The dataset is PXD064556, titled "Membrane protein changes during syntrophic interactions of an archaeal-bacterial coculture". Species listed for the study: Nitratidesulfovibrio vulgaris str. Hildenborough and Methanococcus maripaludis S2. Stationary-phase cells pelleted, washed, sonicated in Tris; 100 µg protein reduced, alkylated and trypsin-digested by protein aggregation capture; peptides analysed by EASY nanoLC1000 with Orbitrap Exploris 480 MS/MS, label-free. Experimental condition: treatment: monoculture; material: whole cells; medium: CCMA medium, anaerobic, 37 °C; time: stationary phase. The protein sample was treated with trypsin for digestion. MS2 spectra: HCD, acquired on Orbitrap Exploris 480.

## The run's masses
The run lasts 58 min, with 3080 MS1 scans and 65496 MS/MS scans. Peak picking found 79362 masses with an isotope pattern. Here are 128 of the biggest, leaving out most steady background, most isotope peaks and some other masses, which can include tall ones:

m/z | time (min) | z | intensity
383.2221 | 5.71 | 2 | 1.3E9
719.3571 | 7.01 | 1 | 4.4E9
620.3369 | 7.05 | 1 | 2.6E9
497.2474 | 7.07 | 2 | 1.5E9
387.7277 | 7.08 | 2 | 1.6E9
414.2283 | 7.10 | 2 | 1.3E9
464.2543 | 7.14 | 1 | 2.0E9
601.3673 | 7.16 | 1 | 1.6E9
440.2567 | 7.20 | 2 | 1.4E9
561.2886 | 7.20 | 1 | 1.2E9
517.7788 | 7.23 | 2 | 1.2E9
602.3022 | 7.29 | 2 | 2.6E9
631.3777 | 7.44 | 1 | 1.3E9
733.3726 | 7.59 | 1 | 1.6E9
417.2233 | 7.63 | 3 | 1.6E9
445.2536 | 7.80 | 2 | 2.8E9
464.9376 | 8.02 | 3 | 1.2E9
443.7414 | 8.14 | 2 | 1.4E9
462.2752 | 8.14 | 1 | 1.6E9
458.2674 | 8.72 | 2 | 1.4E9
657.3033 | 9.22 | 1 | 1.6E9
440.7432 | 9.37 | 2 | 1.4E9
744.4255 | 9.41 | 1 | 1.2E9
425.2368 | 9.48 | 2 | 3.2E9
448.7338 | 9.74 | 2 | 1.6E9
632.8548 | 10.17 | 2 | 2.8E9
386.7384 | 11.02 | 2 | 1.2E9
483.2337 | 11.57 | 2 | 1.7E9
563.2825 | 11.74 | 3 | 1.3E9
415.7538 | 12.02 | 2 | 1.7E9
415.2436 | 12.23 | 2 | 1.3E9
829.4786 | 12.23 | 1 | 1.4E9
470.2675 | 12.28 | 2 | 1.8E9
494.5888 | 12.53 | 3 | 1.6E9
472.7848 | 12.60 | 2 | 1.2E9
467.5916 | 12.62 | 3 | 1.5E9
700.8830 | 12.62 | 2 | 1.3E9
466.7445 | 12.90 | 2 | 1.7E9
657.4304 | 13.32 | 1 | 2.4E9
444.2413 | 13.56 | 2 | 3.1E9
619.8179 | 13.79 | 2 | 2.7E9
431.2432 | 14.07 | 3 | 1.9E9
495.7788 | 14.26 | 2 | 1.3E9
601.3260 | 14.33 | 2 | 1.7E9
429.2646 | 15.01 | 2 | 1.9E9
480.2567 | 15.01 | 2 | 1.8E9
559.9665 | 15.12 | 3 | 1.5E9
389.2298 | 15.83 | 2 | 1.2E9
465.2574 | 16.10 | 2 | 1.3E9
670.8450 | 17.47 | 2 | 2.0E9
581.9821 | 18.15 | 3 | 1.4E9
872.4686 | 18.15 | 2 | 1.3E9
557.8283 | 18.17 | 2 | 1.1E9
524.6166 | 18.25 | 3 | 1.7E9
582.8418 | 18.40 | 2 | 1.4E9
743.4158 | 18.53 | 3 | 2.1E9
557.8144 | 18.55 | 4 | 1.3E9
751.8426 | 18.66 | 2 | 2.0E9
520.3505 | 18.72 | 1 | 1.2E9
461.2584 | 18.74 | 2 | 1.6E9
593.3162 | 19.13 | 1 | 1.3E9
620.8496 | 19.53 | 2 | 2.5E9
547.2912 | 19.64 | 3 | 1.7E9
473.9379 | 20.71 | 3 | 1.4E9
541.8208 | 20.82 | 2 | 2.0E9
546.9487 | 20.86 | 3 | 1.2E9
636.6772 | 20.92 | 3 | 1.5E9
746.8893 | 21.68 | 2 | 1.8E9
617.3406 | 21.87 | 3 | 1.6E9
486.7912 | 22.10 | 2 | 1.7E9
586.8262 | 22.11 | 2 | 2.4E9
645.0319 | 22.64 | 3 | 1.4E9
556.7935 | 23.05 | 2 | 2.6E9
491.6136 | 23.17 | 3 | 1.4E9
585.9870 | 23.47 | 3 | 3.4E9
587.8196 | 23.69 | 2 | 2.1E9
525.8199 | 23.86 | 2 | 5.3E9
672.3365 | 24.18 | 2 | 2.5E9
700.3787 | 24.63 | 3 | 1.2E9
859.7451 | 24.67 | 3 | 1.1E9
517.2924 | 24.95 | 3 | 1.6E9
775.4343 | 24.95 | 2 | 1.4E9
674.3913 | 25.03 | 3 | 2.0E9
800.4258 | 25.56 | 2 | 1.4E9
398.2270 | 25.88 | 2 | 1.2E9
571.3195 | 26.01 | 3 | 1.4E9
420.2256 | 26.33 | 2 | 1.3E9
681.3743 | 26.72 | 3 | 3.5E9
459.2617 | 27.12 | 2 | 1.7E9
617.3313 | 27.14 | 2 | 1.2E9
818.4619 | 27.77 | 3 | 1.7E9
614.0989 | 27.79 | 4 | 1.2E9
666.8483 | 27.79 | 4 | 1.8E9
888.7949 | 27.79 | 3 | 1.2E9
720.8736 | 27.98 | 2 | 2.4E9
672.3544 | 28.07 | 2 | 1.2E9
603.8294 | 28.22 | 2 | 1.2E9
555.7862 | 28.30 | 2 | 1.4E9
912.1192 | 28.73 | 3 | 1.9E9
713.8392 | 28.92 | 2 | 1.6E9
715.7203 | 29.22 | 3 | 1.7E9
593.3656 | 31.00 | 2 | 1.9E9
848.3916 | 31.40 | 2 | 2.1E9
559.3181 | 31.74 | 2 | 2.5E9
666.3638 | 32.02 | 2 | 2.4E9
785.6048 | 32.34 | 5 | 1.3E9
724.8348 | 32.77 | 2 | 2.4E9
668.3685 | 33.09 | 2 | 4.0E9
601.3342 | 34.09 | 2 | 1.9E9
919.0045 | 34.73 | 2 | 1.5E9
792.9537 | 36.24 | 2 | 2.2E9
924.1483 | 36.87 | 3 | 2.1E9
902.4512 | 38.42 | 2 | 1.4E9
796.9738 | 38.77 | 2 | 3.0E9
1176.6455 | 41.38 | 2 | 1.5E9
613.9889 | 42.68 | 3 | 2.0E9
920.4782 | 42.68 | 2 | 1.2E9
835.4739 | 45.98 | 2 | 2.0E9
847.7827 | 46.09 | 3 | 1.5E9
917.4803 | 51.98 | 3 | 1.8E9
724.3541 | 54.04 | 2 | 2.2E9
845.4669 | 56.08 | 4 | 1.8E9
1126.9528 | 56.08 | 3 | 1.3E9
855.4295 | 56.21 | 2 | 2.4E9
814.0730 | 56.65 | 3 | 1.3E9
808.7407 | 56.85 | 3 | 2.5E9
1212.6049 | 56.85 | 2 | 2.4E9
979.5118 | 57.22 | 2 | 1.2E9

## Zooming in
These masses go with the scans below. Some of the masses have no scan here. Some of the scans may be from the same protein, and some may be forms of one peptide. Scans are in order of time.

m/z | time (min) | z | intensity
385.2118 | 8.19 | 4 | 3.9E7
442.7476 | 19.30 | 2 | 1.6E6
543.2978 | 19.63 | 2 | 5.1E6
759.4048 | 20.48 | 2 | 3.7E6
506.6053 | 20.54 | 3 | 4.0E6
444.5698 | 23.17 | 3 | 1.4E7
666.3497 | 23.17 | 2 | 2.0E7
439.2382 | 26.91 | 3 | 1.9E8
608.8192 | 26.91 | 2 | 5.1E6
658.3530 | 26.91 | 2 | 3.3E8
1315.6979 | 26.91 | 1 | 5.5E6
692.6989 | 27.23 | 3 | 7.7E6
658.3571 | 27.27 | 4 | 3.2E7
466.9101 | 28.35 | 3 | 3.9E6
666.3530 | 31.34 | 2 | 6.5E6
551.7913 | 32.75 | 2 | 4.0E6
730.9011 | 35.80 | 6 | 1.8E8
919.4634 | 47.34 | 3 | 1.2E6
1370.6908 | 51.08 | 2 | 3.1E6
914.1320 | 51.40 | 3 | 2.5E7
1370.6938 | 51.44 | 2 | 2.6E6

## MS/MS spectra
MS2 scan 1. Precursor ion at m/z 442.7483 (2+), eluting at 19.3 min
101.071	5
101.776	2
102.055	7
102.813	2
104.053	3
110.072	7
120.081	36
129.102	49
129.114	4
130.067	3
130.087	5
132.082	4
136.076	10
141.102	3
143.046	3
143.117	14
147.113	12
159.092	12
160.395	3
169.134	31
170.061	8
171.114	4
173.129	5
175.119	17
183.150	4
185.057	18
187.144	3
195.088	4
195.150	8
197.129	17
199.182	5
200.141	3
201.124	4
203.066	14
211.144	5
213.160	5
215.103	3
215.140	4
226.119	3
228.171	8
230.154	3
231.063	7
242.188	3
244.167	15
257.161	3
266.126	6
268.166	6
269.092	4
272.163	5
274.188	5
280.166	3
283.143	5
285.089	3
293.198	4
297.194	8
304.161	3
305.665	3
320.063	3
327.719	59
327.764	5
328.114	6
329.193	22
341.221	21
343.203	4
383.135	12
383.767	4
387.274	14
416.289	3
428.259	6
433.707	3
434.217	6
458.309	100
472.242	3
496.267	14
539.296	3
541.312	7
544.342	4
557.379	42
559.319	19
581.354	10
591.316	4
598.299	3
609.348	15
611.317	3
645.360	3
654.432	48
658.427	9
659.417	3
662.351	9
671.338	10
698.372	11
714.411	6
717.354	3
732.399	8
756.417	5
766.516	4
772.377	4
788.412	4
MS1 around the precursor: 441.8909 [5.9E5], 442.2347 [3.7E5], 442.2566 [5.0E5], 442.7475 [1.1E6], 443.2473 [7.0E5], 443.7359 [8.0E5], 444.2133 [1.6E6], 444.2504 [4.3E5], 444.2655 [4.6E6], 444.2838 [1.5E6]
Top hit: DDPVAIVR (99%)
Peak identities: [(129.114, "immonium R"), (175.119, "y1"), (203.066, "a2"), (231.063, "b2"), (257.161, "y2-NH3"), (268.166, "PVA internal"), (274.188, "y2"), (327.719, "y6^2"), (328.114, "b3"), (387.274, "y3"), (458.309, "y4"), (557.379, "y5"), (654.432, "y6")]

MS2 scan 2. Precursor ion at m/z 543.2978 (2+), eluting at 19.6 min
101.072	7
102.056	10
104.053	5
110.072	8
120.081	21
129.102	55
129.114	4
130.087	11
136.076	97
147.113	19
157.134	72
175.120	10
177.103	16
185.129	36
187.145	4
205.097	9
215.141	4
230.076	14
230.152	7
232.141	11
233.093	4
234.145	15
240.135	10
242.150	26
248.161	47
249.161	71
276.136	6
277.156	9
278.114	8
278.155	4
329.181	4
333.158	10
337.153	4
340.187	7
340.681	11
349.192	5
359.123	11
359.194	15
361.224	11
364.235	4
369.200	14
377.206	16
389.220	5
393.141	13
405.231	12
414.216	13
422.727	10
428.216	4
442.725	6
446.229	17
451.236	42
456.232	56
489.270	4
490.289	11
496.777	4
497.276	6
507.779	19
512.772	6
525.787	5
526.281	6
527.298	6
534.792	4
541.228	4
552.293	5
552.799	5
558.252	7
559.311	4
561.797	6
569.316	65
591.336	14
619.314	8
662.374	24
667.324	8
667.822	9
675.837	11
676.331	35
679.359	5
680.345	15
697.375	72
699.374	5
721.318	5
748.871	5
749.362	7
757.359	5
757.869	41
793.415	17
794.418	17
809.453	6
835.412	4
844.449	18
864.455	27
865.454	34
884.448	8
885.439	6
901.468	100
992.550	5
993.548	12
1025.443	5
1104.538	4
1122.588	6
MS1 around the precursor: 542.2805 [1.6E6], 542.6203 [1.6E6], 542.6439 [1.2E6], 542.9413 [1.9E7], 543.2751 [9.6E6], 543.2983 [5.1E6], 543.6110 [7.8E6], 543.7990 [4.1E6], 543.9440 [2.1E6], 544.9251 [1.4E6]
Top hit: ALGFQLSHGR (99%)
Peak identities: [(101.072, "immonium Q"), (110.072, "immonium H"), (120.081, "immonium F"), (129.114, "immonium R"), (157.134, "a2"), (175.120, "y1"), (177.103, "GF-CO internal"), (185.129, "b2"), (205.097, "GF internal"), (232.141, "y2"), (242.150, "b3"), (276.136, "FQ internal"), (329.181, "QLS internal"), (333.158, "GFQ internal"), (340.187, "y6-H2O^2"), (340.681, "y6-NH3^2"), (349.192, "y6^2"), (361.224, "a4"), (369.200, "y3"), (389.220, "b4"), (414.216, "y7-NH3^2"), (422.727, "y7^2"), (442.725, "y8-NH3^2"), (451.236, "y8^2"), (456.232, "y4"), (507.779, "y9^2"), (552.293, "y5-NH3"), (569.316, "y5"), (679.359, "y6-H2O"), (680.345, "y6-NH3"), (697.375, "y6"), (844.449, "y7"), (901.468, "y8")]

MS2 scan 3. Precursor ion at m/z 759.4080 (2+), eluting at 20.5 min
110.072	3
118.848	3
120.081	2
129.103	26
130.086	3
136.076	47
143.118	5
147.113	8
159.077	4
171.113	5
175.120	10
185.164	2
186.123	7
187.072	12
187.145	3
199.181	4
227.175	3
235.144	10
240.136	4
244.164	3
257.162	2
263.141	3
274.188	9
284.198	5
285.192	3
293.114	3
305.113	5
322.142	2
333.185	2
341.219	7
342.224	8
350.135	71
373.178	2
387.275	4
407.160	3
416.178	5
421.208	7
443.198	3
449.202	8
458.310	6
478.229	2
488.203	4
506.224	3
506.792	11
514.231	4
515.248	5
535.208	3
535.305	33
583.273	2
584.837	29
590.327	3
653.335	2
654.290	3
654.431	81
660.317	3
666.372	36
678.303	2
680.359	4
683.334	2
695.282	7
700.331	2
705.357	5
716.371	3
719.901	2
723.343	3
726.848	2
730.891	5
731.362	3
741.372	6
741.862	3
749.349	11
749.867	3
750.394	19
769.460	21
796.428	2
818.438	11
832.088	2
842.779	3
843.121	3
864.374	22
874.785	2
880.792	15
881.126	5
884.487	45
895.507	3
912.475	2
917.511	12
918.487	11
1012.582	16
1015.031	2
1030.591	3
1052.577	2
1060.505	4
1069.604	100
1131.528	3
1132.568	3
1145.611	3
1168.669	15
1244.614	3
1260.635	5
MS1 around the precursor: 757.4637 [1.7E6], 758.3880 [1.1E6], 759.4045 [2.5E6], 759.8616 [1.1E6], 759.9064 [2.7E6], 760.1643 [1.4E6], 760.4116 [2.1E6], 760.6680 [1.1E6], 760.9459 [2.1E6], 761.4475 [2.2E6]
Against scan 1, this peptide measures about 633.32 Da heavier. The peaks in common include that scan's y1, y2, y3, y4 and y6. Moved by the same mass: scan 1's b2 to 864.374 (b8 here).
Top hit: GEYVGKDDPVAIVR (99%)
Peak identities: [(136.076, "immonium Y"), (143.118, "VA-CO internal"), (159.077, "a2"), (171.113, "VA internal"), (175.120, "y1"), (186.123, "GK internal"), (187.072, "b2"), (235.144, "YV-CO internal"), (257.162, "y2-NH3"), (263.141, "YV internal"), (274.188, "y2"), (284.198, "VAI internal"), (285.192, "VGK internal"), (293.114, "EY internal"), (322.142, "a3"), (350.135, "b3"), (387.275, "y3"), (416.178, "GKDD internal"), (421.208, "a4"), (449.202, "b4"), (458.310, "y4"), (478.229, "a5"), (506.224, "b5"), (506.792, "y9^2"), (535.305, "y10^2"), (584.837, "y11^2"), (654.431, "y6"), (666.372, "y12^2"), (730.891, "y13^2"), (749.349, "b7"), (750.394, "parent-H2O^2"), (769.460, "y7"), (864.374, "b8"), (884.487, "y8"), (1012.582, "y9"), (1052.577, "y10-NH3"), (1060.505, "b10"), (1069.604, "y10"), (1131.528, "b11"), (1168.669, "y11"), (1244.614, "b12")]

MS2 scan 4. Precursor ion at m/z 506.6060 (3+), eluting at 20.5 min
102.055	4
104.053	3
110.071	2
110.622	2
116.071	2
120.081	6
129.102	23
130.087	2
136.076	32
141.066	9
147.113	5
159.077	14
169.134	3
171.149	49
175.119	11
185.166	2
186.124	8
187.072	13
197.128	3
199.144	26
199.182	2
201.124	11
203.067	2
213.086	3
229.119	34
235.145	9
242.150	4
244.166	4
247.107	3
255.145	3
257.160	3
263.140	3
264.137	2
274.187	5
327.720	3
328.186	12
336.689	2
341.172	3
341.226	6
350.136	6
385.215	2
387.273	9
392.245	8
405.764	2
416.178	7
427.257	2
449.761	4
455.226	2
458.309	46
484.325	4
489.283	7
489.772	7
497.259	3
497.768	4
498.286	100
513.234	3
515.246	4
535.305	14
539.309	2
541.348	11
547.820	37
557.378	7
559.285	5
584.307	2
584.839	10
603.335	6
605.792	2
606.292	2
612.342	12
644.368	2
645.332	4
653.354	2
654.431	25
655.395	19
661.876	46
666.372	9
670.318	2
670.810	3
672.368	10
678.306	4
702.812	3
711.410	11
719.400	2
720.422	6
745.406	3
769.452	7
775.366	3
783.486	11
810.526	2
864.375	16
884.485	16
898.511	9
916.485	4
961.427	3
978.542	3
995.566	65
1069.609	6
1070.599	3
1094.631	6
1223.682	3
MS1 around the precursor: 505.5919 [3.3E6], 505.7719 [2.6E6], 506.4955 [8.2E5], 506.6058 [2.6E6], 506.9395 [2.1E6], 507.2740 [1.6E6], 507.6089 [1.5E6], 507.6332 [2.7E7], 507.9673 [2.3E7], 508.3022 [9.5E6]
Same neutral mass as scan 3, in a different charge state and at about the same time. The peaks in common include that scan's y4, y6, y7, y8, y10, y10^2, y11^2 and y12^2.
Top hit: GEYVGKDDPVAIVR (99%)
Peak identities: [(102.055, "immonium E"), (136.076, "immonium Y"), (159.077, "a2"), (169.134, "PV-CO internal"), (175.119, "y1"), (186.124, "GK internal"), (187.072, "b2"), (197.128, "PV internal"), (213.086, "DP internal"), (235.145, "YV-CO internal"), (257.160, "y2-NH3"), (263.140, "YV internal"), (274.187, "y2"), (327.720, "y6^2"), (350.136, "b3"), (387.273, "y3"), (416.178, "GKDD internal"), (458.309, "y4"), (498.286, "y9-NH3^2"), (535.305, "y10^2"), (557.378, "y5"), (584.839, "y11^2"), (654.431, "y6"), (666.372, "y12^2"), (769.452, "y7"), (864.375, "b8"), (884.485, "y8"), (961.427, "b9"), (1069.609, "y10")]

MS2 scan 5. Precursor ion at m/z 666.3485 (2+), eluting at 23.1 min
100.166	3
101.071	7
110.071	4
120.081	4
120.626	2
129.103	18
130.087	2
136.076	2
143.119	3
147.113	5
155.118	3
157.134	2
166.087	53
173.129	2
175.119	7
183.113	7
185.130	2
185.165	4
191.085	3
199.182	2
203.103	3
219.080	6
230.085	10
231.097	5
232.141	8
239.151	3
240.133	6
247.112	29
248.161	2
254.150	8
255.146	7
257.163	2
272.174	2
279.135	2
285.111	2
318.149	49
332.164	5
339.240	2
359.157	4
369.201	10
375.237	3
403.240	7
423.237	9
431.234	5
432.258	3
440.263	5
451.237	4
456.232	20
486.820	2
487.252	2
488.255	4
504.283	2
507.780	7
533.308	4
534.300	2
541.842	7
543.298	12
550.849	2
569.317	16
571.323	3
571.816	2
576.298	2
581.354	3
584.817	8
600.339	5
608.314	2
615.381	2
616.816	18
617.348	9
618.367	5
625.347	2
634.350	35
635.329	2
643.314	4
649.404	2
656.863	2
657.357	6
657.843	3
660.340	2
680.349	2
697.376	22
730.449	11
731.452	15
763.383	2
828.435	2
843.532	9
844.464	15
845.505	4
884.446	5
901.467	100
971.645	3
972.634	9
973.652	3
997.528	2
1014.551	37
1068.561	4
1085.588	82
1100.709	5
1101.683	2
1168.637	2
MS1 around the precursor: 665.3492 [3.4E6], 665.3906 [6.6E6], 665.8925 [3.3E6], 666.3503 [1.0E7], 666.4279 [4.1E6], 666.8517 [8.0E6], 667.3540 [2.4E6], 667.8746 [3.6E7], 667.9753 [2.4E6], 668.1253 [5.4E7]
Compared with scan 2, this peptide measures about 246.10 Da heavier. Shared peaks include that scan's y2, y3, y4, y5, y6, y8, y8^2 and y9^2. Shifted by that mass: that scan's b2 to 431.234 (b4 here), b3 to 488.255 (b5 here), b4 to 635.329 (b6 here).
Top hit: VM[Oxidation]ALGFQLSHGR (99%)
Peak identities: [(101.071, "immonium Q"), (110.071, "immonium H"), (120.081, "immonium F"), (157.134, "AL-CO internal"), (175.119, "y1"), (183.113, "b2-CH4SO"), (185.130, "AL internal"), (191.085, "M[Oxidation]A-CO internal"), (219.080, "M[Oxidation]A internal"), (232.141, "y2"), (247.112, "b2"), (254.150, "b3-CH4SO"), (318.149, "b3"), (332.164, "M[Oxidation]AL internal"), (369.201, "y3"), (403.240, "a4"), (431.234, "b4"), (451.237, "y8^2"), (456.232, "y4"), (488.255, "b5"), (507.780, "y9^2"), (543.298, "y10^2"), (569.317, "y5"), (571.323, "b6-CH4SO"), (584.817, "y11-CH4SO^2"), (616.816, "y11^2"), (634.350, "parent-CH4SO^2"), (635.329, "b6"), (657.843, "parent-NH3^2"), (680.349, "y6-NH3"), (697.376, "y6"), (763.383, "b7"), (884.446, "y8-NH3"), (901.467, "y8"), (997.528, "y9-NH3"), (1014.551, "y9"), (1068.561, "y10-NH3"), (1085.588, "y10")]
Probably co-isolated: TEQKIILESIR/2 at m/z 665.39, with b2 231.097, b3 359.157, y3 375.237, b4 487.252, y4 504.283, b5 600.339, y6 730.449, y7 843.532

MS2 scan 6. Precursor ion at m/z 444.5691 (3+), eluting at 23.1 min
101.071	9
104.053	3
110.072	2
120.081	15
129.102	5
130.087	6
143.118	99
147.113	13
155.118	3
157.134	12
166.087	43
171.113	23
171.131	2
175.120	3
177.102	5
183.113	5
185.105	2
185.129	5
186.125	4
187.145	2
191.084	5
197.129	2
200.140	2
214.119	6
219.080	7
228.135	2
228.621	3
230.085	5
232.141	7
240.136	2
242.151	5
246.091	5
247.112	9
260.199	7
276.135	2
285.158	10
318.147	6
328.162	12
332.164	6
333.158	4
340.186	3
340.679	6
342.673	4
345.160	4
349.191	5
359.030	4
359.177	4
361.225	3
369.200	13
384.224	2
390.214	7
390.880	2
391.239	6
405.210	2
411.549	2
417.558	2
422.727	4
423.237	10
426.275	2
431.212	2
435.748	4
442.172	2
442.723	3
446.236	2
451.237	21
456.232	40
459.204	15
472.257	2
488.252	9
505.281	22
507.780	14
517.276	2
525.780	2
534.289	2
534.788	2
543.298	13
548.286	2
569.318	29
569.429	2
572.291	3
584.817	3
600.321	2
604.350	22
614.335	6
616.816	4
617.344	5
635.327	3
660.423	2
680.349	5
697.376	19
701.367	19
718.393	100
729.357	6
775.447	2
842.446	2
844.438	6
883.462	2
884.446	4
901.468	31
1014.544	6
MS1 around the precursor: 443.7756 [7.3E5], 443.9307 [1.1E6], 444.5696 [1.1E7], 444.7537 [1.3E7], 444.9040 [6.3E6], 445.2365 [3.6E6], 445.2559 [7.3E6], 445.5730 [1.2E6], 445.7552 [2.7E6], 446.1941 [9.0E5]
The same neutral mass as scan 5, at another charge and at about the same time. Shared peaks include that scan's y5, y6, y8, y8^2, y9, y9^2, y10^2 and y11^2.
Top hit: VM[Oxidation]ALGFQLSHGR (99%)
Peak identities: [(101.071, "immonium Q"), (104.053, "immonium M"), (110.072, "immonium H"), (120.081, "immonium F"), (175.120, "y1"), (183.113, "b2-CH4SO"), (185.105, "y3^2"), (228.621, "y4^2"), (232.141, "y2"), (242.151, "ALG internal"), (247.112, "b2"), (318.147, "b3"), (332.164, "M[Oxidation]AL internal"), (333.158, "GFQ internal"), (340.186, "y6-H2O^2"), (340.679, "y6-NH3^2"), (349.191, "y6^2"), (369.200, "y3"), (411.549, "y11^3"), (422.727, "y7^2"), (423.237, "parent-CH4SO^3"), (442.723, "y8-NH3^2"), (451.237, "y8^2"), (456.232, "y4"), (488.252, "b5"), (507.780, "y9^2"), (534.289, "y10-H2O^2"), (534.788, "y10-NH3^2"), (543.298, "y10^2"), (569.318, "y5"), (584.817, "y11-CH4SO^2"), (616.816, "y11^2"), (635.327, "b6"), (680.349, "y6-NH3"), (697.376, "y6"), (844.438, "y7"), (883.462, "y8-H2O"), (884.446, "y8-NH3"), (901.468, "y8"), (1014.544, "y9")]
Probably co-isolated: GLNVNMIK/2 at m/z 444.75, with y1 147.113, b2 171.113, y2 260.199, b3 285.158, b4 384.224, y3 391.239, y4 505.281, y5 604.350, y6 718.393

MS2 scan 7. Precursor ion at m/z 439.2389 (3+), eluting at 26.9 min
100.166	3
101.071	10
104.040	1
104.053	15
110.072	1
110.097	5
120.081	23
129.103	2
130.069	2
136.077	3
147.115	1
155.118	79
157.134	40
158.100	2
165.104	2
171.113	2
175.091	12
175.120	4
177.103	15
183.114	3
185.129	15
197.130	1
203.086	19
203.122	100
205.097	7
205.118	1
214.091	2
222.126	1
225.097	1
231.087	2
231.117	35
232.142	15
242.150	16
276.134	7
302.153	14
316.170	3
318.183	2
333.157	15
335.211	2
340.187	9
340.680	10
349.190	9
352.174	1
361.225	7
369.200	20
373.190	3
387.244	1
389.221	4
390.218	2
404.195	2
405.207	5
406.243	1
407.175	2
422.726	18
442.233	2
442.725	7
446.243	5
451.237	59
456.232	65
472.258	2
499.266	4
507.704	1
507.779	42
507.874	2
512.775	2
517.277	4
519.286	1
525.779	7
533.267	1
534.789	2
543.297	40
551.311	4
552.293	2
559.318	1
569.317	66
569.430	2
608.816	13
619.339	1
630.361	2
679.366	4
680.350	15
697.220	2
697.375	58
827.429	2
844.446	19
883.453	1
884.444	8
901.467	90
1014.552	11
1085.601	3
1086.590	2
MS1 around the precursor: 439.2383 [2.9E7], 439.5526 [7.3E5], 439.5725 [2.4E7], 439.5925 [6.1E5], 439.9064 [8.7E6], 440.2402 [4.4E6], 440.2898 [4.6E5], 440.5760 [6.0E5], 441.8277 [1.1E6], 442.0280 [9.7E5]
Compared with scan 5, the neutral mass is about 15.99 Da lighter. The peaks in common include that scan's y4, y5, y6, y8, y8^2, y9, y9^2 and y10^2. Moved by the same mass, divided by the ion's charge: scan 5's b2 to 231.117, b3 to 302.153, b5 to 472.258, y11^2 to 608.816.
Top hit: VMALGFQLSHGR (99%)
Peak identities: [(101.071, "immonium Q"), (104.053, "immonium M"), (110.072, "immonium H"), (120.081, "immonium F"), (157.134, "AL-CO internal"), (171.113, "LG internal"), (175.091, "MA-CO internal"), (175.120, "y1"), (177.103, "GF-CO internal"), (185.129, "AL internal"), (203.086, "MA internal"), (203.122, "a2"), (205.097, "GF internal"), (225.097, "SH internal"), (231.117, "b2"), (232.142, "y2"), (242.150, "QL internal"), (276.134, "FQ internal"), (302.153, "b3"), (316.170, "MAL internal"), (318.183, "LGF internal"), (333.157, "GFQ internal"), (340.187, "y6-H2O^2"), (340.680, "y6-NH3^2"), (349.190, "y6^2"), (352.174, "y3-NH3"), (369.200, "y3"), (373.190, "MALG internal"), (389.221, "FQL internal"), (422.726, "y7^2"), (442.233, "y8-H2O^2"), (442.725, "y8-NH3^2"), (446.243, "LGFQ internal"), (451.237, "y8^2"), (456.232, "y4"), (472.258, "b5"), (499.266, "y9-NH3^2"), (507.779, "y9^2"), (534.789, "y10-NH3^2"), (543.297, "y10^2"), (551.311, "y5-H2O"), (552.293, "y5-NH3"), (569.317, "y5"), (608.816, "y11^2"), (679.366, "y6-H2O"), (680.350, "y6-NH3"), (697.375, "y6"), (844.446, "y7"), (883.453, "y8-H2O"), (884.444, "y8-NH3"), (901.467, "y8"), (1014.552, "y9")]

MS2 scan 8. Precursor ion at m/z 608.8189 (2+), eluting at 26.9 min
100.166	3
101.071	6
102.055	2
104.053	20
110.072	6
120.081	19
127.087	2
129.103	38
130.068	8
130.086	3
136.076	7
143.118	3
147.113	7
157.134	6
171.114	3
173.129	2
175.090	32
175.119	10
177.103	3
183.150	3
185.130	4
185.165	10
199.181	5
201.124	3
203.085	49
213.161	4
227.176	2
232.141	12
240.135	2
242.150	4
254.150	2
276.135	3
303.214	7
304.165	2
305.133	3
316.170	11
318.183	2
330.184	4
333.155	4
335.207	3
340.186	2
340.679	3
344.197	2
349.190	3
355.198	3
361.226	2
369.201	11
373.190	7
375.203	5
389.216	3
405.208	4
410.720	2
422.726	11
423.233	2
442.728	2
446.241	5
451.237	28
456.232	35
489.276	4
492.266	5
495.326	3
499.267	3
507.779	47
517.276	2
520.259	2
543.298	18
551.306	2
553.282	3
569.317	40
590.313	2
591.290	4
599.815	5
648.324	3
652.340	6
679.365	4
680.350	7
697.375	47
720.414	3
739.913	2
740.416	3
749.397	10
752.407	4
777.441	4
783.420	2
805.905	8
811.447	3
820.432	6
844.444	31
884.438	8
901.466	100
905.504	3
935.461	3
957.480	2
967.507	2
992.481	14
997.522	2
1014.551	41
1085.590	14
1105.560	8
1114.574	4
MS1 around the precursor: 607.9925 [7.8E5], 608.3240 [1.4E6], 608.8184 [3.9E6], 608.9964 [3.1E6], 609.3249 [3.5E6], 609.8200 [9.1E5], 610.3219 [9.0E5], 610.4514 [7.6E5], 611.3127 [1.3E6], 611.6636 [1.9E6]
Relative to scan 7, this peptide measures about 99.07 Da lighter. The two peak together, so the shorter may have broken off the longer in the ion source. Recurring here: scan 7's y6^2, y7, y7^2, y8, y8^2, y9, y9^2 and y10^2. Moved by the same mass: that scan's b3 to 203.085 (b2 here), b5 to 373.190 (b4 here).
Top hit: MALGFQLSHGR (99%)
Peak identities: [(101.071, "immonium Q"), (104.053, "immonium M"), (110.072, "immonium H"), (120.081, "immonium F"), (143.118, "LG-CO internal"), (157.134, "AL-CO internal"), (171.114, "LG internal"), (173.129, "LS-CO internal"), (175.090, "a2"), (175.119, "y1"), (185.130, "AL internal"), (201.124, "LS internal"), (203.085, "b2"), (232.141, "y2"), (242.150, "QL internal"), (276.135, "FQ internal"), (316.170, "b3"), (318.183, "LGF internal"), (333.155, "GFQ internal"), (340.186, "y6-H2O^2"), (340.679, "y6-NH3^2"), (349.190, "y6^2"), (369.201, "y3"), (373.190, "b4"), (389.216, "FQL internal"), (422.726, "y7^2"), (442.728, "y8-NH3^2"), (446.241, "LGFQ internal"), (451.237, "y8^2"), (456.232, "y4"), (492.266, "a5"), (499.267, "y9-NH3^2"), (507.779, "y9^2"), (520.259, "b5"), (543.298, "y10^2"), (551.306, "y5-H2O"), (569.317, "y5"), (599.815, "parent-H2O^2"), (648.324, "b6"), (679.365, "y6-H2O"), (680.350, "y6-NH3"), (697.375, "y6"), (844.444, "y7"), (884.438, "y8-NH3"), (901.466, "y8"), (997.522, "y9-NH3"), (1014.551, "y9"), (1085.590, "y10")]

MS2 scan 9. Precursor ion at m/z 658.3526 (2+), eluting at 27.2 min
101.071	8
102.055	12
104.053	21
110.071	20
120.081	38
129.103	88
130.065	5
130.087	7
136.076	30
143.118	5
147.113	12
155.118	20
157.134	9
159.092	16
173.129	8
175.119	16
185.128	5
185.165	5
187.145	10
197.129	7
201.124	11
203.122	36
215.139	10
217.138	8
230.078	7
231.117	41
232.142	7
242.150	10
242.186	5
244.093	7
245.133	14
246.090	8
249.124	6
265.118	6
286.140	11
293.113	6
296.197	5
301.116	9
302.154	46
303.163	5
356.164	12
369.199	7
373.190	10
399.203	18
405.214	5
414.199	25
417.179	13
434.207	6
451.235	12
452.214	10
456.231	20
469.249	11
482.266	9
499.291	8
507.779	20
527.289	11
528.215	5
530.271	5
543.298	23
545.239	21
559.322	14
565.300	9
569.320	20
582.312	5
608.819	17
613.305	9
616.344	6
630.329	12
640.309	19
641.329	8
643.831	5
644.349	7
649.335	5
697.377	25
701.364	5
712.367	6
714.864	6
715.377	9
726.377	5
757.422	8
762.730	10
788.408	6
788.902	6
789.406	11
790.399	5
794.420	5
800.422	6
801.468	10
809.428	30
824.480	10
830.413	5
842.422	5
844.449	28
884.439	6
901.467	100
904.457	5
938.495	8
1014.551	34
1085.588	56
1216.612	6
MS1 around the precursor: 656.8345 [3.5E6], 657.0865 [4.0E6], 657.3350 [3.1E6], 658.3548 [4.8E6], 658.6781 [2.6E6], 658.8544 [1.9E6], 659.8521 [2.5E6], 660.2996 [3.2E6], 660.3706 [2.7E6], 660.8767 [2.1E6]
The same neutral mass as scan 7, in a different charge state and at about the same time. The peaks in common include that scan's y6, y7, y8, y8^2, y9, y9^2, y10^2 and y11^2.
Top hit: VMALGFQLSHGR (99%)
Peak identities: [(101.071, "immonium Q"), (104.053, "immonium M"), (110.071, "immonium H"), (120.081, "immonium F"), (157.134, "AL-CO internal"), (173.129, "LS-CO internal"), (175.119, "y1"), (185.128, "AL internal"), (201.124, "LS internal"), (203.122, "a2"), (231.117, "b2"), (232.142, "y2"), (242.150, "QL internal"), (302.154, "b3"), (369.199, "y3"), (373.190, "MALG internal"), (451.235, "y8^2"), (456.231, "y4"), (507.779, "y9^2"), (543.298, "y10^2"), (569.320, "y5"), (608.819, "y11^2"), (697.377, "y6"), (844.449, "y7"), (884.439, "y8-NH3"), (901.467, "y8"), (1014.551, "y9"), (1085.588, "y10")]

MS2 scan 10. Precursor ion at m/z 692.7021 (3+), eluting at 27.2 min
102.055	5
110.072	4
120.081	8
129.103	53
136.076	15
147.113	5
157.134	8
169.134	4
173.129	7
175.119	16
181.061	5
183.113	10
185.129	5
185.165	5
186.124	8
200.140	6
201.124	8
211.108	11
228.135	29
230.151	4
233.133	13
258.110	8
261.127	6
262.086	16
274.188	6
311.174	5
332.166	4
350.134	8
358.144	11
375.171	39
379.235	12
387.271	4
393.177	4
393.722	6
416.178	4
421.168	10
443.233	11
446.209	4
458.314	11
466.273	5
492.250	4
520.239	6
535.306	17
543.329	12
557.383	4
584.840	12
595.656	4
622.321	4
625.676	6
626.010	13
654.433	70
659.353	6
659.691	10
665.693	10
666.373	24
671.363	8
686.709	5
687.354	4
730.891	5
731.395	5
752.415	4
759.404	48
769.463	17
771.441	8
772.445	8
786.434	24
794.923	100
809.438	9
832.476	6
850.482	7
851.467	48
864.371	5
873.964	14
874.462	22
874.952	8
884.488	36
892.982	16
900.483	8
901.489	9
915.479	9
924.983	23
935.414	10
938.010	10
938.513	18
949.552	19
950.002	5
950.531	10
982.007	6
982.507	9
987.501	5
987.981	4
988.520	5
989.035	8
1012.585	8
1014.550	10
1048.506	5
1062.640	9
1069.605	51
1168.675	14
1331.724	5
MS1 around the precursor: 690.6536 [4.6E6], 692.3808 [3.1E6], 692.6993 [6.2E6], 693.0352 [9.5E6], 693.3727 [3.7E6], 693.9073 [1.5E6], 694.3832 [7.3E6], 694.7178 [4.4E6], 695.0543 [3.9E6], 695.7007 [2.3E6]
Compared with scan 3, this peptide measures about 558.28 Da heavier. Shared peaks include that scan's y8, y9, y10, y10^2, y11, y11^2, y12^2 and y13^2.
Top hit: LNM[Oxidation]IAGEYVGKDDPVAIVR (99%)
Peak identities: [(102.055, "immonium E"), (136.076, "immonium Y"), (157.134, "IA-CO internal"), (175.119, "y1"), (185.129, "IA internal"), (186.124, "GK internal"), (200.140, "a2"), (211.108, "b2-NH3"), (228.135, "b2"), (233.133, "M[Oxidation]I-CO internal"), (258.110, "AGE internal"), (261.127, "M[Oxidation]I internal"), (262.086, "NM[Oxidation] internal"), (274.188, "y2"), (311.174, "b3-CH4SO"), (332.166, "M[Oxidation]IA internal"), (350.134, "GEY internal"), (358.144, "b3-NH3"), (375.171, "b3"), (387.271, "y3"), (416.178, "GKDD internal"), (446.209, "NM[Oxidation]IA internal"), (458.314, "y4"), (535.306, "y10^2"), (557.383, "y5"), (584.840, "y11^2"), (654.433, "y6"), (666.373, "y12^2"), (730.891, "y13^2"), (731.395, "y13^2 iso1"), (759.404, "y14^2"), (769.463, "y7"), (794.923, "y15^2"), (851.467, "y16^2"), (884.488, "y8"), (892.982, "y17-CH4SO^2"), (924.983, "y17^2"), (950.002, "y18-CH4SO^2"), (982.007, "y18^2"), (982.507, "y18^2 iso1"), (1012.585, "y9"), (1069.605, "y10"), (1168.675, "y11"), (1331.724, "y12")]

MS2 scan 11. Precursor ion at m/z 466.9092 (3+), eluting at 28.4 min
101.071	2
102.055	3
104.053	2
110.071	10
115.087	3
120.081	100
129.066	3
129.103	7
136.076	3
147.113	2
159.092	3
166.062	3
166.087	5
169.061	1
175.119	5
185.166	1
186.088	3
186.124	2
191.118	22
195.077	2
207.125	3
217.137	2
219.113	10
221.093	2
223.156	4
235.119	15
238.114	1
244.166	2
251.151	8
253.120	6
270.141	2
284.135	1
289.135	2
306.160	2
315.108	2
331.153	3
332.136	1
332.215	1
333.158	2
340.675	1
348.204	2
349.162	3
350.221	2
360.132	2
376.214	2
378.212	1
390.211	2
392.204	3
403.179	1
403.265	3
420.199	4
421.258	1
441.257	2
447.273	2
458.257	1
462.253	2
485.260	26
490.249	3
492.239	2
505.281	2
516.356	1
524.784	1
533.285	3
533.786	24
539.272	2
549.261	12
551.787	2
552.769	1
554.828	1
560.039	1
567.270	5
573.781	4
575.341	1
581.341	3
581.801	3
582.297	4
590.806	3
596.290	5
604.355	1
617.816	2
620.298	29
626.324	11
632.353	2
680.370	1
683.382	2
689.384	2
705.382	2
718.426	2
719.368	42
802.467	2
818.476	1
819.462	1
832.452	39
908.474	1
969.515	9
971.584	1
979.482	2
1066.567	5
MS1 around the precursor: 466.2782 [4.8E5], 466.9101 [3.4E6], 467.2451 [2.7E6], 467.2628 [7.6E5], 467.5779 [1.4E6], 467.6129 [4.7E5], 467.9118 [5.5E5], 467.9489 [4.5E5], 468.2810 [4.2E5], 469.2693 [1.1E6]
Top hit: FANPHLVAGWMR (99%)
Peak identities: [(101.071, "AG-CO internal"), (104.053, "immonium M"), (110.071, "immonium H"), (120.081, "immonium F"), (129.066, "AG internal"), (159.092, "immonium W"), (175.119, "y1"), (186.088, "AN internal"), (191.118, "a2"), (207.125, "PH-CO internal"), (219.113, "b2"), (223.156, "HL-CO internal"), (235.119, "PH internal"), (238.114, "y3-NH3^2"), (251.151, "HL internal"), (284.135, "b5^2"), (289.135, "y2-NH3"), (306.160, "y2"), (333.158, "b3"), (348.204, "PHL internal"), (349.162, "NPH internal"), (350.221, "HLV internal"), (390.211, "b7^2"), (420.199, "ANPH internal"), (421.258, "HLVA internal"), (447.273, "PHLV internal"), (485.260, "y8^2"), (492.239, "y3"), (533.786, "y9^2"), (539.272, "a5"), (549.261, "y4"), (567.270, "b5"), (582.297, "y10-NH3^2"), (590.806, "y10^2"), (617.816, "y11-NH3^2"), (620.298, "y5"), (626.324, "y11^2"), (719.368, "y6"), (832.452, "y7"), (969.515, "y8"), (1066.567, "y9")]

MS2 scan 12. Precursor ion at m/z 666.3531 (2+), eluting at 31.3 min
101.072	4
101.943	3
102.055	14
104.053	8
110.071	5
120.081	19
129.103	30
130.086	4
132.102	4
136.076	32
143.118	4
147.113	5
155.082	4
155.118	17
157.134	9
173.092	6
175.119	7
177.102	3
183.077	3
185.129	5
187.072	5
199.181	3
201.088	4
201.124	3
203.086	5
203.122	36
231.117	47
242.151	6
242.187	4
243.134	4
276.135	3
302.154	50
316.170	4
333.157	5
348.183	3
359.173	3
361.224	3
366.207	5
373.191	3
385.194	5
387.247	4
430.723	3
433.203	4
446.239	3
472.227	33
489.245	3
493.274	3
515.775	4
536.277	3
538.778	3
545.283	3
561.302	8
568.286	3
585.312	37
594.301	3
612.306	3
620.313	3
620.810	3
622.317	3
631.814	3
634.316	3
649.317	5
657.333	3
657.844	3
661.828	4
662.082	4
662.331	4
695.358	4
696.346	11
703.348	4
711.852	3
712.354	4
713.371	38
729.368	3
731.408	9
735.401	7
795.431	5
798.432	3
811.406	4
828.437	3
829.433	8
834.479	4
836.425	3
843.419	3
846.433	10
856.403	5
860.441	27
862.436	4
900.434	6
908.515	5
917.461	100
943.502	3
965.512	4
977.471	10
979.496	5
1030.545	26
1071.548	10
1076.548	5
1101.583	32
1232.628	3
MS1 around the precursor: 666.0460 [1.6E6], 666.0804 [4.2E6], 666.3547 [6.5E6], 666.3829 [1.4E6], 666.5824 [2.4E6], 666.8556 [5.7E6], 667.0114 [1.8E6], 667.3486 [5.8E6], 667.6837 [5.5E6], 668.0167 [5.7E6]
Against scan 7, the neutral mass is about 16.00 Da heavier. Shared peaks include that scan's b2, b3 and y1. Moved by the same mass: that scan's y3 to 385.194, y4 to 472.227, y5 to 585.312, y6 to 713.371, y7 to 860.441.
Top hit: VMALGFQLSH[Oxidation]GR (75%) / something else (25%)
Peak identities: [(101.072, "immonium Q"), (104.053, "immonium M"), (110.071, "immonium H"), (120.081, "immonium F"), (157.134, "AL-CO internal"), (175.119, "y1"), (185.129, "AL internal"), (201.124, "LS internal"), (203.086, "MA internal"), (203.122, "a2"), (231.117, "b2"), (242.151, "QL internal"), (276.135, "FQ internal"), (302.154, "b3"), (316.170, "MAL internal"), (333.157, "GFQ internal"), (348.183, "y6-H2O^2"), (373.191, "MALG internal"), (385.194, "y3"), (430.723, "y7^2"), (446.239, "LGFQ internal"), (472.227, "y4"), (515.775, "y9^2"), (568.286, "y5-NH3"), (585.312, "y5"), (695.358, "y6-H2O"), (696.346, "y6-NH3"), (713.371, "y6"), (843.419, "y7-NH3"), (860.441, "y7"), (900.434, "y8-NH3"), (917.461, "y8"), (1030.545, "y9"), (1101.583, "y10"), (1232.628, "y11")]

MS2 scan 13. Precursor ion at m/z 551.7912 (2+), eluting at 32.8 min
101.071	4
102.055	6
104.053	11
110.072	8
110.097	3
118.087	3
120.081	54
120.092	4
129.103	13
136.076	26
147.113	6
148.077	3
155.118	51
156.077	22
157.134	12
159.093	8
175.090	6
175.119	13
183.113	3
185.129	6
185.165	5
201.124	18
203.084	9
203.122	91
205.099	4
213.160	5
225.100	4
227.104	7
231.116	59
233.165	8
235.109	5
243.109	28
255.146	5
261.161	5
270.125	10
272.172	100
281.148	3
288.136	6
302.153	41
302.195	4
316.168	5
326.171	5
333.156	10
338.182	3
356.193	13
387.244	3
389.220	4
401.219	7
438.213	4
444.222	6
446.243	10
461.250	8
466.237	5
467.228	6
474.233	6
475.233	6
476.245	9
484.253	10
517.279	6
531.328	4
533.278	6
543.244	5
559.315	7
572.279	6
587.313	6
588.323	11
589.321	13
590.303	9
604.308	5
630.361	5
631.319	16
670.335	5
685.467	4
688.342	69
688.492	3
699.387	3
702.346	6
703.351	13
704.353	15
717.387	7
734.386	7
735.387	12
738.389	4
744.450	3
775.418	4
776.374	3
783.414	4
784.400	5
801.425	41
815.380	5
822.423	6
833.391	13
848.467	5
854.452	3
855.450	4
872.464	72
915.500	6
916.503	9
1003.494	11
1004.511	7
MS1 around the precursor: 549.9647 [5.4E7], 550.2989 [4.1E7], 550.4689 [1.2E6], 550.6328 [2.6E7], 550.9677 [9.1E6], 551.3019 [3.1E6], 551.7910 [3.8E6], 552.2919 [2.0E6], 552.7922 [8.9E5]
Compared with scan 9, the neutral mass is about 213.12 Da lighter. Recurring here: scan 9's b2 and b3. Moved by the same mass: scan 9's y3 to 156.077 (y1 here), y4 to 243.109 (y2 here), y5 to 356.193 (y3 here), y6 to 484.253 (y4 here), y7 to 631.319 (y5 here).
Top hit: VMALGFQLSH (99%)
Peak identities: [(101.071, "immonium Q"), (104.053, "immonium M"), (110.072, "immonium H"), (120.081, "immonium F"), (156.077, "y1"), (157.134, "AL-CO internal"), (175.090, "MA-CO internal"), (183.113, "LS-H2O internal"), (185.129, "AL internal"), (201.124, "LS internal"), (203.084, "MA internal"), (203.122, "a2"), (205.099, "GF internal"), (225.100, "y2-H2O"), (231.116, "b2"), (243.109, "y2"), (302.153, "b3"), (316.168, "MAL internal"), (333.156, "GFQ internal"), (338.182, "y3-H2O"), (356.193, "y3"), (389.220, "FQL internal"), (401.219, "y7^2"), (446.243, "LGFQ internal"), (466.237, "y4-H2O"), (467.228, "y4-NH3"), (484.253, "y4"), (631.319, "y5"), (670.335, "y6-H2O"), (688.342, "y6"), (783.414, "y7-H2O"), (784.400, "y7-NH3"), (801.425, "y7"), (854.452, "y8-H2O"), (855.450, "y8-H2O iso1"), (872.464, "y8")]

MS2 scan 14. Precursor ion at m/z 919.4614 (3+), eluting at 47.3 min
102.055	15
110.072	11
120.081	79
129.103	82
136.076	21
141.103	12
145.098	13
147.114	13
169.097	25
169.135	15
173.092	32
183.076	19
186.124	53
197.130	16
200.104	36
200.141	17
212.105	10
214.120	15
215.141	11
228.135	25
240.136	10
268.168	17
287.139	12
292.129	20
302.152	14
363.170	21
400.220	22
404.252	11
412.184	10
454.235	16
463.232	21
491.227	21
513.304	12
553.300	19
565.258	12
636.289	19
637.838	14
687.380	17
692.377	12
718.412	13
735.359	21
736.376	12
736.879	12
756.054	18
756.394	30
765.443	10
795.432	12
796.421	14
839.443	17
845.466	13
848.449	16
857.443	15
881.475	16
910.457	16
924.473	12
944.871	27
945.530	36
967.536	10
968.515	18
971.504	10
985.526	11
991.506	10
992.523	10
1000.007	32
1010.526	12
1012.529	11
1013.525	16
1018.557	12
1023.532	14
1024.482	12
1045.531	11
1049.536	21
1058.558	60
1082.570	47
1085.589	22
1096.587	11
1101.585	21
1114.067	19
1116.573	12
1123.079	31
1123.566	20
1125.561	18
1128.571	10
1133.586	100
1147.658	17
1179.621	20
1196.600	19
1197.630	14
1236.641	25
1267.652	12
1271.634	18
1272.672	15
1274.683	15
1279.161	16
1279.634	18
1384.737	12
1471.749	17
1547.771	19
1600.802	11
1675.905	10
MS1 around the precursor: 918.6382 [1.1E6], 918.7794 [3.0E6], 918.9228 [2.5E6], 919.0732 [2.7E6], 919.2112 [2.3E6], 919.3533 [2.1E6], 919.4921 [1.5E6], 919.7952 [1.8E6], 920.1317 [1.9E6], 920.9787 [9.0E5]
Top hit: AQSGFPAVGEVLEGFANPHLVAGWM[Oxidation]R (99%)
Peak identities: [(102.055, "immonium E"), (110.072, "immonium H"), (120.081, "immonium F"), (183.076, "b2-NH3"), (200.104, "b2"), (228.135, "AVG internal"), (268.168, "PAV internal"), (287.139, "b3"), (302.152, "GFP internal"), (454.235, "PAVGE internal"), (463.232, "a5"), (491.227, "b5"), (553.300, "PAVGEV internal"), (565.258, "y4"), (636.289, "y5"), (735.359, "y6"), (736.376, "y13^2"), (736.879, "y13^2 iso1"), (848.449, "y7"), (857.443, "y15^2"), (971.504, "y17^2"), (985.526, "y8"), (991.506, "y18-NH3^2"), (1000.007, "y18^2"), (1049.536, "y19^2"), (1082.570, "y9"), (1096.587, "b22^2"), (1101.585, "y21-CH4SO^2"), (1116.573, "b23-NH3^2"), (1133.586, "y21^2"), (1196.600, "y10"), (1267.652, "y11"), (1279.161, "y24^2"), (1471.749, "y13"), (1600.802, "y14")]
Probably co-isolated: TALNIEPETIKYLFNEYSNISAVK/3 at m/z 919.82, with y1 147.114, b2 173.092, b4 400.220, y4 404.252, y7 718.412, y9 1010.526, y11 1271.634

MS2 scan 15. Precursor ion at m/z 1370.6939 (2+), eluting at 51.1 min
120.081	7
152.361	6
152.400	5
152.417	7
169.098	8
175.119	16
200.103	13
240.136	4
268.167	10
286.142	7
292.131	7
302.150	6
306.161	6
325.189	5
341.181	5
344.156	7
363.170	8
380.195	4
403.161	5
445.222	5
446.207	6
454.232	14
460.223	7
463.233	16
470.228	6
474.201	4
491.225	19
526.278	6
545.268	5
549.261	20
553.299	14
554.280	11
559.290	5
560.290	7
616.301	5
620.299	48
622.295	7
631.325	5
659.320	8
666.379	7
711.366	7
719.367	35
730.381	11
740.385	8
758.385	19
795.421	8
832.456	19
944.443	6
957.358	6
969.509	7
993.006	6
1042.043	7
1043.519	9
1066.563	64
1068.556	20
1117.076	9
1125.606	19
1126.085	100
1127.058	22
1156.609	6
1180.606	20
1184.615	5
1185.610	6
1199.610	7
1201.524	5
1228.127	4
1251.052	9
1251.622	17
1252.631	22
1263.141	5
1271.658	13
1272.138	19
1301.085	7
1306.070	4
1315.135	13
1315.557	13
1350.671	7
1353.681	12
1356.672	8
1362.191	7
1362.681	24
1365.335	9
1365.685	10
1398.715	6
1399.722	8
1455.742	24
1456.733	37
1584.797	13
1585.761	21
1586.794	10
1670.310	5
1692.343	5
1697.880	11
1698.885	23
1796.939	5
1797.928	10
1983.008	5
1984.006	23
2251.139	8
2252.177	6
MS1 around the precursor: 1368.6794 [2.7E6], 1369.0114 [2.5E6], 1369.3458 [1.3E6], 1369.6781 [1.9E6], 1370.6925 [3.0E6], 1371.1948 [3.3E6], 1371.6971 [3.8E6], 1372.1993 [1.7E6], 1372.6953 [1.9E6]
Compared with scan 14, the neutral mass is about 15.99 Da lighter. Shared peaks include that scan's b2 and b5. Moved by the same mass: that scan's y4 to 549.261, y5 to 620.299, y6 to 719.367, y7 to 832.456, y9 to 1066.563.
Top hit: AQSGFPAVGEVLEGFANPHLVAGWMR (99%)
Peak identities: [(120.081, "immonium F"), (175.119, "y1"), (200.103, "b2"), (268.167, "PAV internal"), (286.142, "VGE internal"), (292.131, "SGF internal"), (302.150, "GFP internal"), (306.161, "y2"), (325.189, "PAVG internal"), (344.156, "b4"), (454.232, "PAVGE internal"), (463.233, "a5"), (474.201, "b5-NH3"), (491.225, "b5"), (549.261, "y4"), (553.299, "PAVGEV internal"), (620.299, "y5"), (631.325, "a7"), (659.320, "b7"), (719.367, "y6"), (740.385, "b8-H2O"), (758.385, "b8"), (832.456, "y7"), (944.443, "b10"), (969.509, "y8"), (1043.519, "b11"), (1066.563, "y9"), (1068.556, "y20-NH3^2"), (1117.076, "y21-NH3^2"), (1156.609, "b12"), (1180.606, "y10"), (1251.622, "y11"), (1252.631, "y11 iso1"), (1362.191, "parent-NH3^2"), (1398.715, "y12"), (1399.722, "y12 iso1"), (1455.742, "y13"), (1584.797, "y14"), (1697.880, "y15"), (1796.939, "y16"), (1797.928, "y16 iso1"), (1983.008, "y18")]

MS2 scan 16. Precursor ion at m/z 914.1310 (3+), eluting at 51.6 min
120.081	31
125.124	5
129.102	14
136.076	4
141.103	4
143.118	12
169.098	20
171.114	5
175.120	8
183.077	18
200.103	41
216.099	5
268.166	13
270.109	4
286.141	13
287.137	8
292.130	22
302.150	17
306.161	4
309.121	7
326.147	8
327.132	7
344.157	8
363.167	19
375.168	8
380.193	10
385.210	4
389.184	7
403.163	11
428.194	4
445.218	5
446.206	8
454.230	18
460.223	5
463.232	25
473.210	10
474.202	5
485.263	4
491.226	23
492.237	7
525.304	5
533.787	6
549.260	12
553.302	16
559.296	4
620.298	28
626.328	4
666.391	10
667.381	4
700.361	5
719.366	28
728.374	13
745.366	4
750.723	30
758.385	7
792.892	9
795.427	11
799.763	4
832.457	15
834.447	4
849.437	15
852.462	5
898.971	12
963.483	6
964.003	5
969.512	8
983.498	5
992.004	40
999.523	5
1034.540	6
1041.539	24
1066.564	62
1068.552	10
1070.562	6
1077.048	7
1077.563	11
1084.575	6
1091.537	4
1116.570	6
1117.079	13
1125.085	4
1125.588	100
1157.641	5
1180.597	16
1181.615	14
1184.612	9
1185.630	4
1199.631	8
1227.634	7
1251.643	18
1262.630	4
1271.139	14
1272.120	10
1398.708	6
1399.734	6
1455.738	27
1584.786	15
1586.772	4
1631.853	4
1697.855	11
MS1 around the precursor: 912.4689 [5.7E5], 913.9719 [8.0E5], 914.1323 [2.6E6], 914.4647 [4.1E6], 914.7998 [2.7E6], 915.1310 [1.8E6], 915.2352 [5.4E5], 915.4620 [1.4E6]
Same neutral mass as scan 15, at another charge. Shared peaks include that scan's y8, y9, y10, y11, y12, y13, y14 and y15.
Top hit: AQSGFPAVGEVLEGFANPHLVAGWMR (99%)
Peak identities: [(120.081, "immonium F"), (141.103, "PA-CO internal"), (143.118, "AV-CO internal"), (169.098, "PA internal"), (171.114, "AV internal"), (175.120, "y1"), (183.077, "b2-NH3"), (200.103, "b2"), (216.099, "QS internal"), (268.166, "PAV internal"), (270.109, "b3-NH3"), (286.141, "VGE internal"), (287.137, "b3"), (292.130, "SGF internal"), (302.150, "GFP internal"), (306.161, "y2"), (326.147, "b4-H2O"), (327.132, "b4-NH3"), (344.157, "b4"), (385.210, "VGEV internal"), (389.184, "SGFP internal"), (454.230, "PAVGE internal"), (463.232, "a5"), (473.210, "b5-H2O"), (474.202, "b5-NH3"), (485.263, "y8^2"), (491.226, "b5"), (492.237, "y3"), (533.787, "y9^2"), (549.260, "y4"), (553.302, "PAVGEV internal"), (620.298, "y5"), (626.328, "y11^2"), (719.366, "y6"), (728.374, "y13^2"), (758.385, "b8"), (792.892, "y14^2"), (832.457, "y7"), (849.437, "y15^2"), (898.971, "y16^2"), (963.483, "y17^2"), (969.512, "y8"), (983.498, "y18-NH3^2"), (992.004, "y18^2"), (1041.539, "y19^2"), (1066.564, "y9"), (1068.552, "y20-NH3^2"), (1077.048, "y20^2"), (1116.570, "b23-NH3^2"), (1117.079, "y21-NH3^2"), (1125.085, "b23^2"), (1125.588, "y21^2"), (1180.597, "y10"), (1227.634, "y23^2"), (1251.643, "y11"), (1262.630, "y24-NH3^2"), (1271.139, "y24^2"), (1398.708, "y12"), (1455.738, "y13"), (1584.786, "y14"), (1697.855, "y15")]

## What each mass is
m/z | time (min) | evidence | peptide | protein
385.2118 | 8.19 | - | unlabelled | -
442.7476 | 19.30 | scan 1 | DDPVAIVR | fbp
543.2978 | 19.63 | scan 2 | ALGFQLSHGR | fbp
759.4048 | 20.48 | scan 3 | GEYVGKDDPVAIVR | fbp
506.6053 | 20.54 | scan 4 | GEYVGKDDPVAIVR | fbp
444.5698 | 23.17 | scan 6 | VM[Oxidation]ALGFQLSHGR | fbp
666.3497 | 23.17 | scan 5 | VM[Oxidation]ALGFQLSHGR | fbp
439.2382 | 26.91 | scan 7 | VMALGFQLSHGR | fbp
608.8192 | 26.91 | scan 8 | MALGFQLSHGR | fbp
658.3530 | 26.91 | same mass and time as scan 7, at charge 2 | VMALGFQLSHGR | fbp
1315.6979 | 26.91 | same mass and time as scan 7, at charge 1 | VMALGFQLSHGR | fbp
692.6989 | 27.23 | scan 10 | LNM[Oxidation]IAGEYVGKDDPVAIVR | fbp
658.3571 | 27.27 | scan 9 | VMALGFQLSHGR | fbp
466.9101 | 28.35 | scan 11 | FANPHLVAGWMR | fbp
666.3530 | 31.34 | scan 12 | VMALGFQLSH[Oxidation]GR (uncertain) | fbp, if the peptide is right
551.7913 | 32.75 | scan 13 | VMALGFQLSH | fbp
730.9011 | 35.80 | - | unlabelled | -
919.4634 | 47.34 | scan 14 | AQSGFPAVGEVLEGFANPHLVAGWM[Oxidation]R | fbp
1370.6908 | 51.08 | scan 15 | AQSGFPAVGEVLEGFANPHLVAGWMR | fbp
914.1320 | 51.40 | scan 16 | AQSGFPAVGEVLEGFANPHLVAGWMR | fbp
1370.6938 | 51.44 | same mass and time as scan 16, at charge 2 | AQSGFPAVGEVLEGFANPHLVAGWMR | fbp

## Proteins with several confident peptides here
- Scans 1, 2, 3, 4, 5, 6, 7, 8, 9, 10, 11, 13, 14, 15 and 16: 9 peptides of Fructose-1,6-bisphosphate aldolase/phosphatase (fbp, Q6M0F4). These scans cover residues 222-266 and 292-303 of its 383 residues. Scan 12 may belong here too.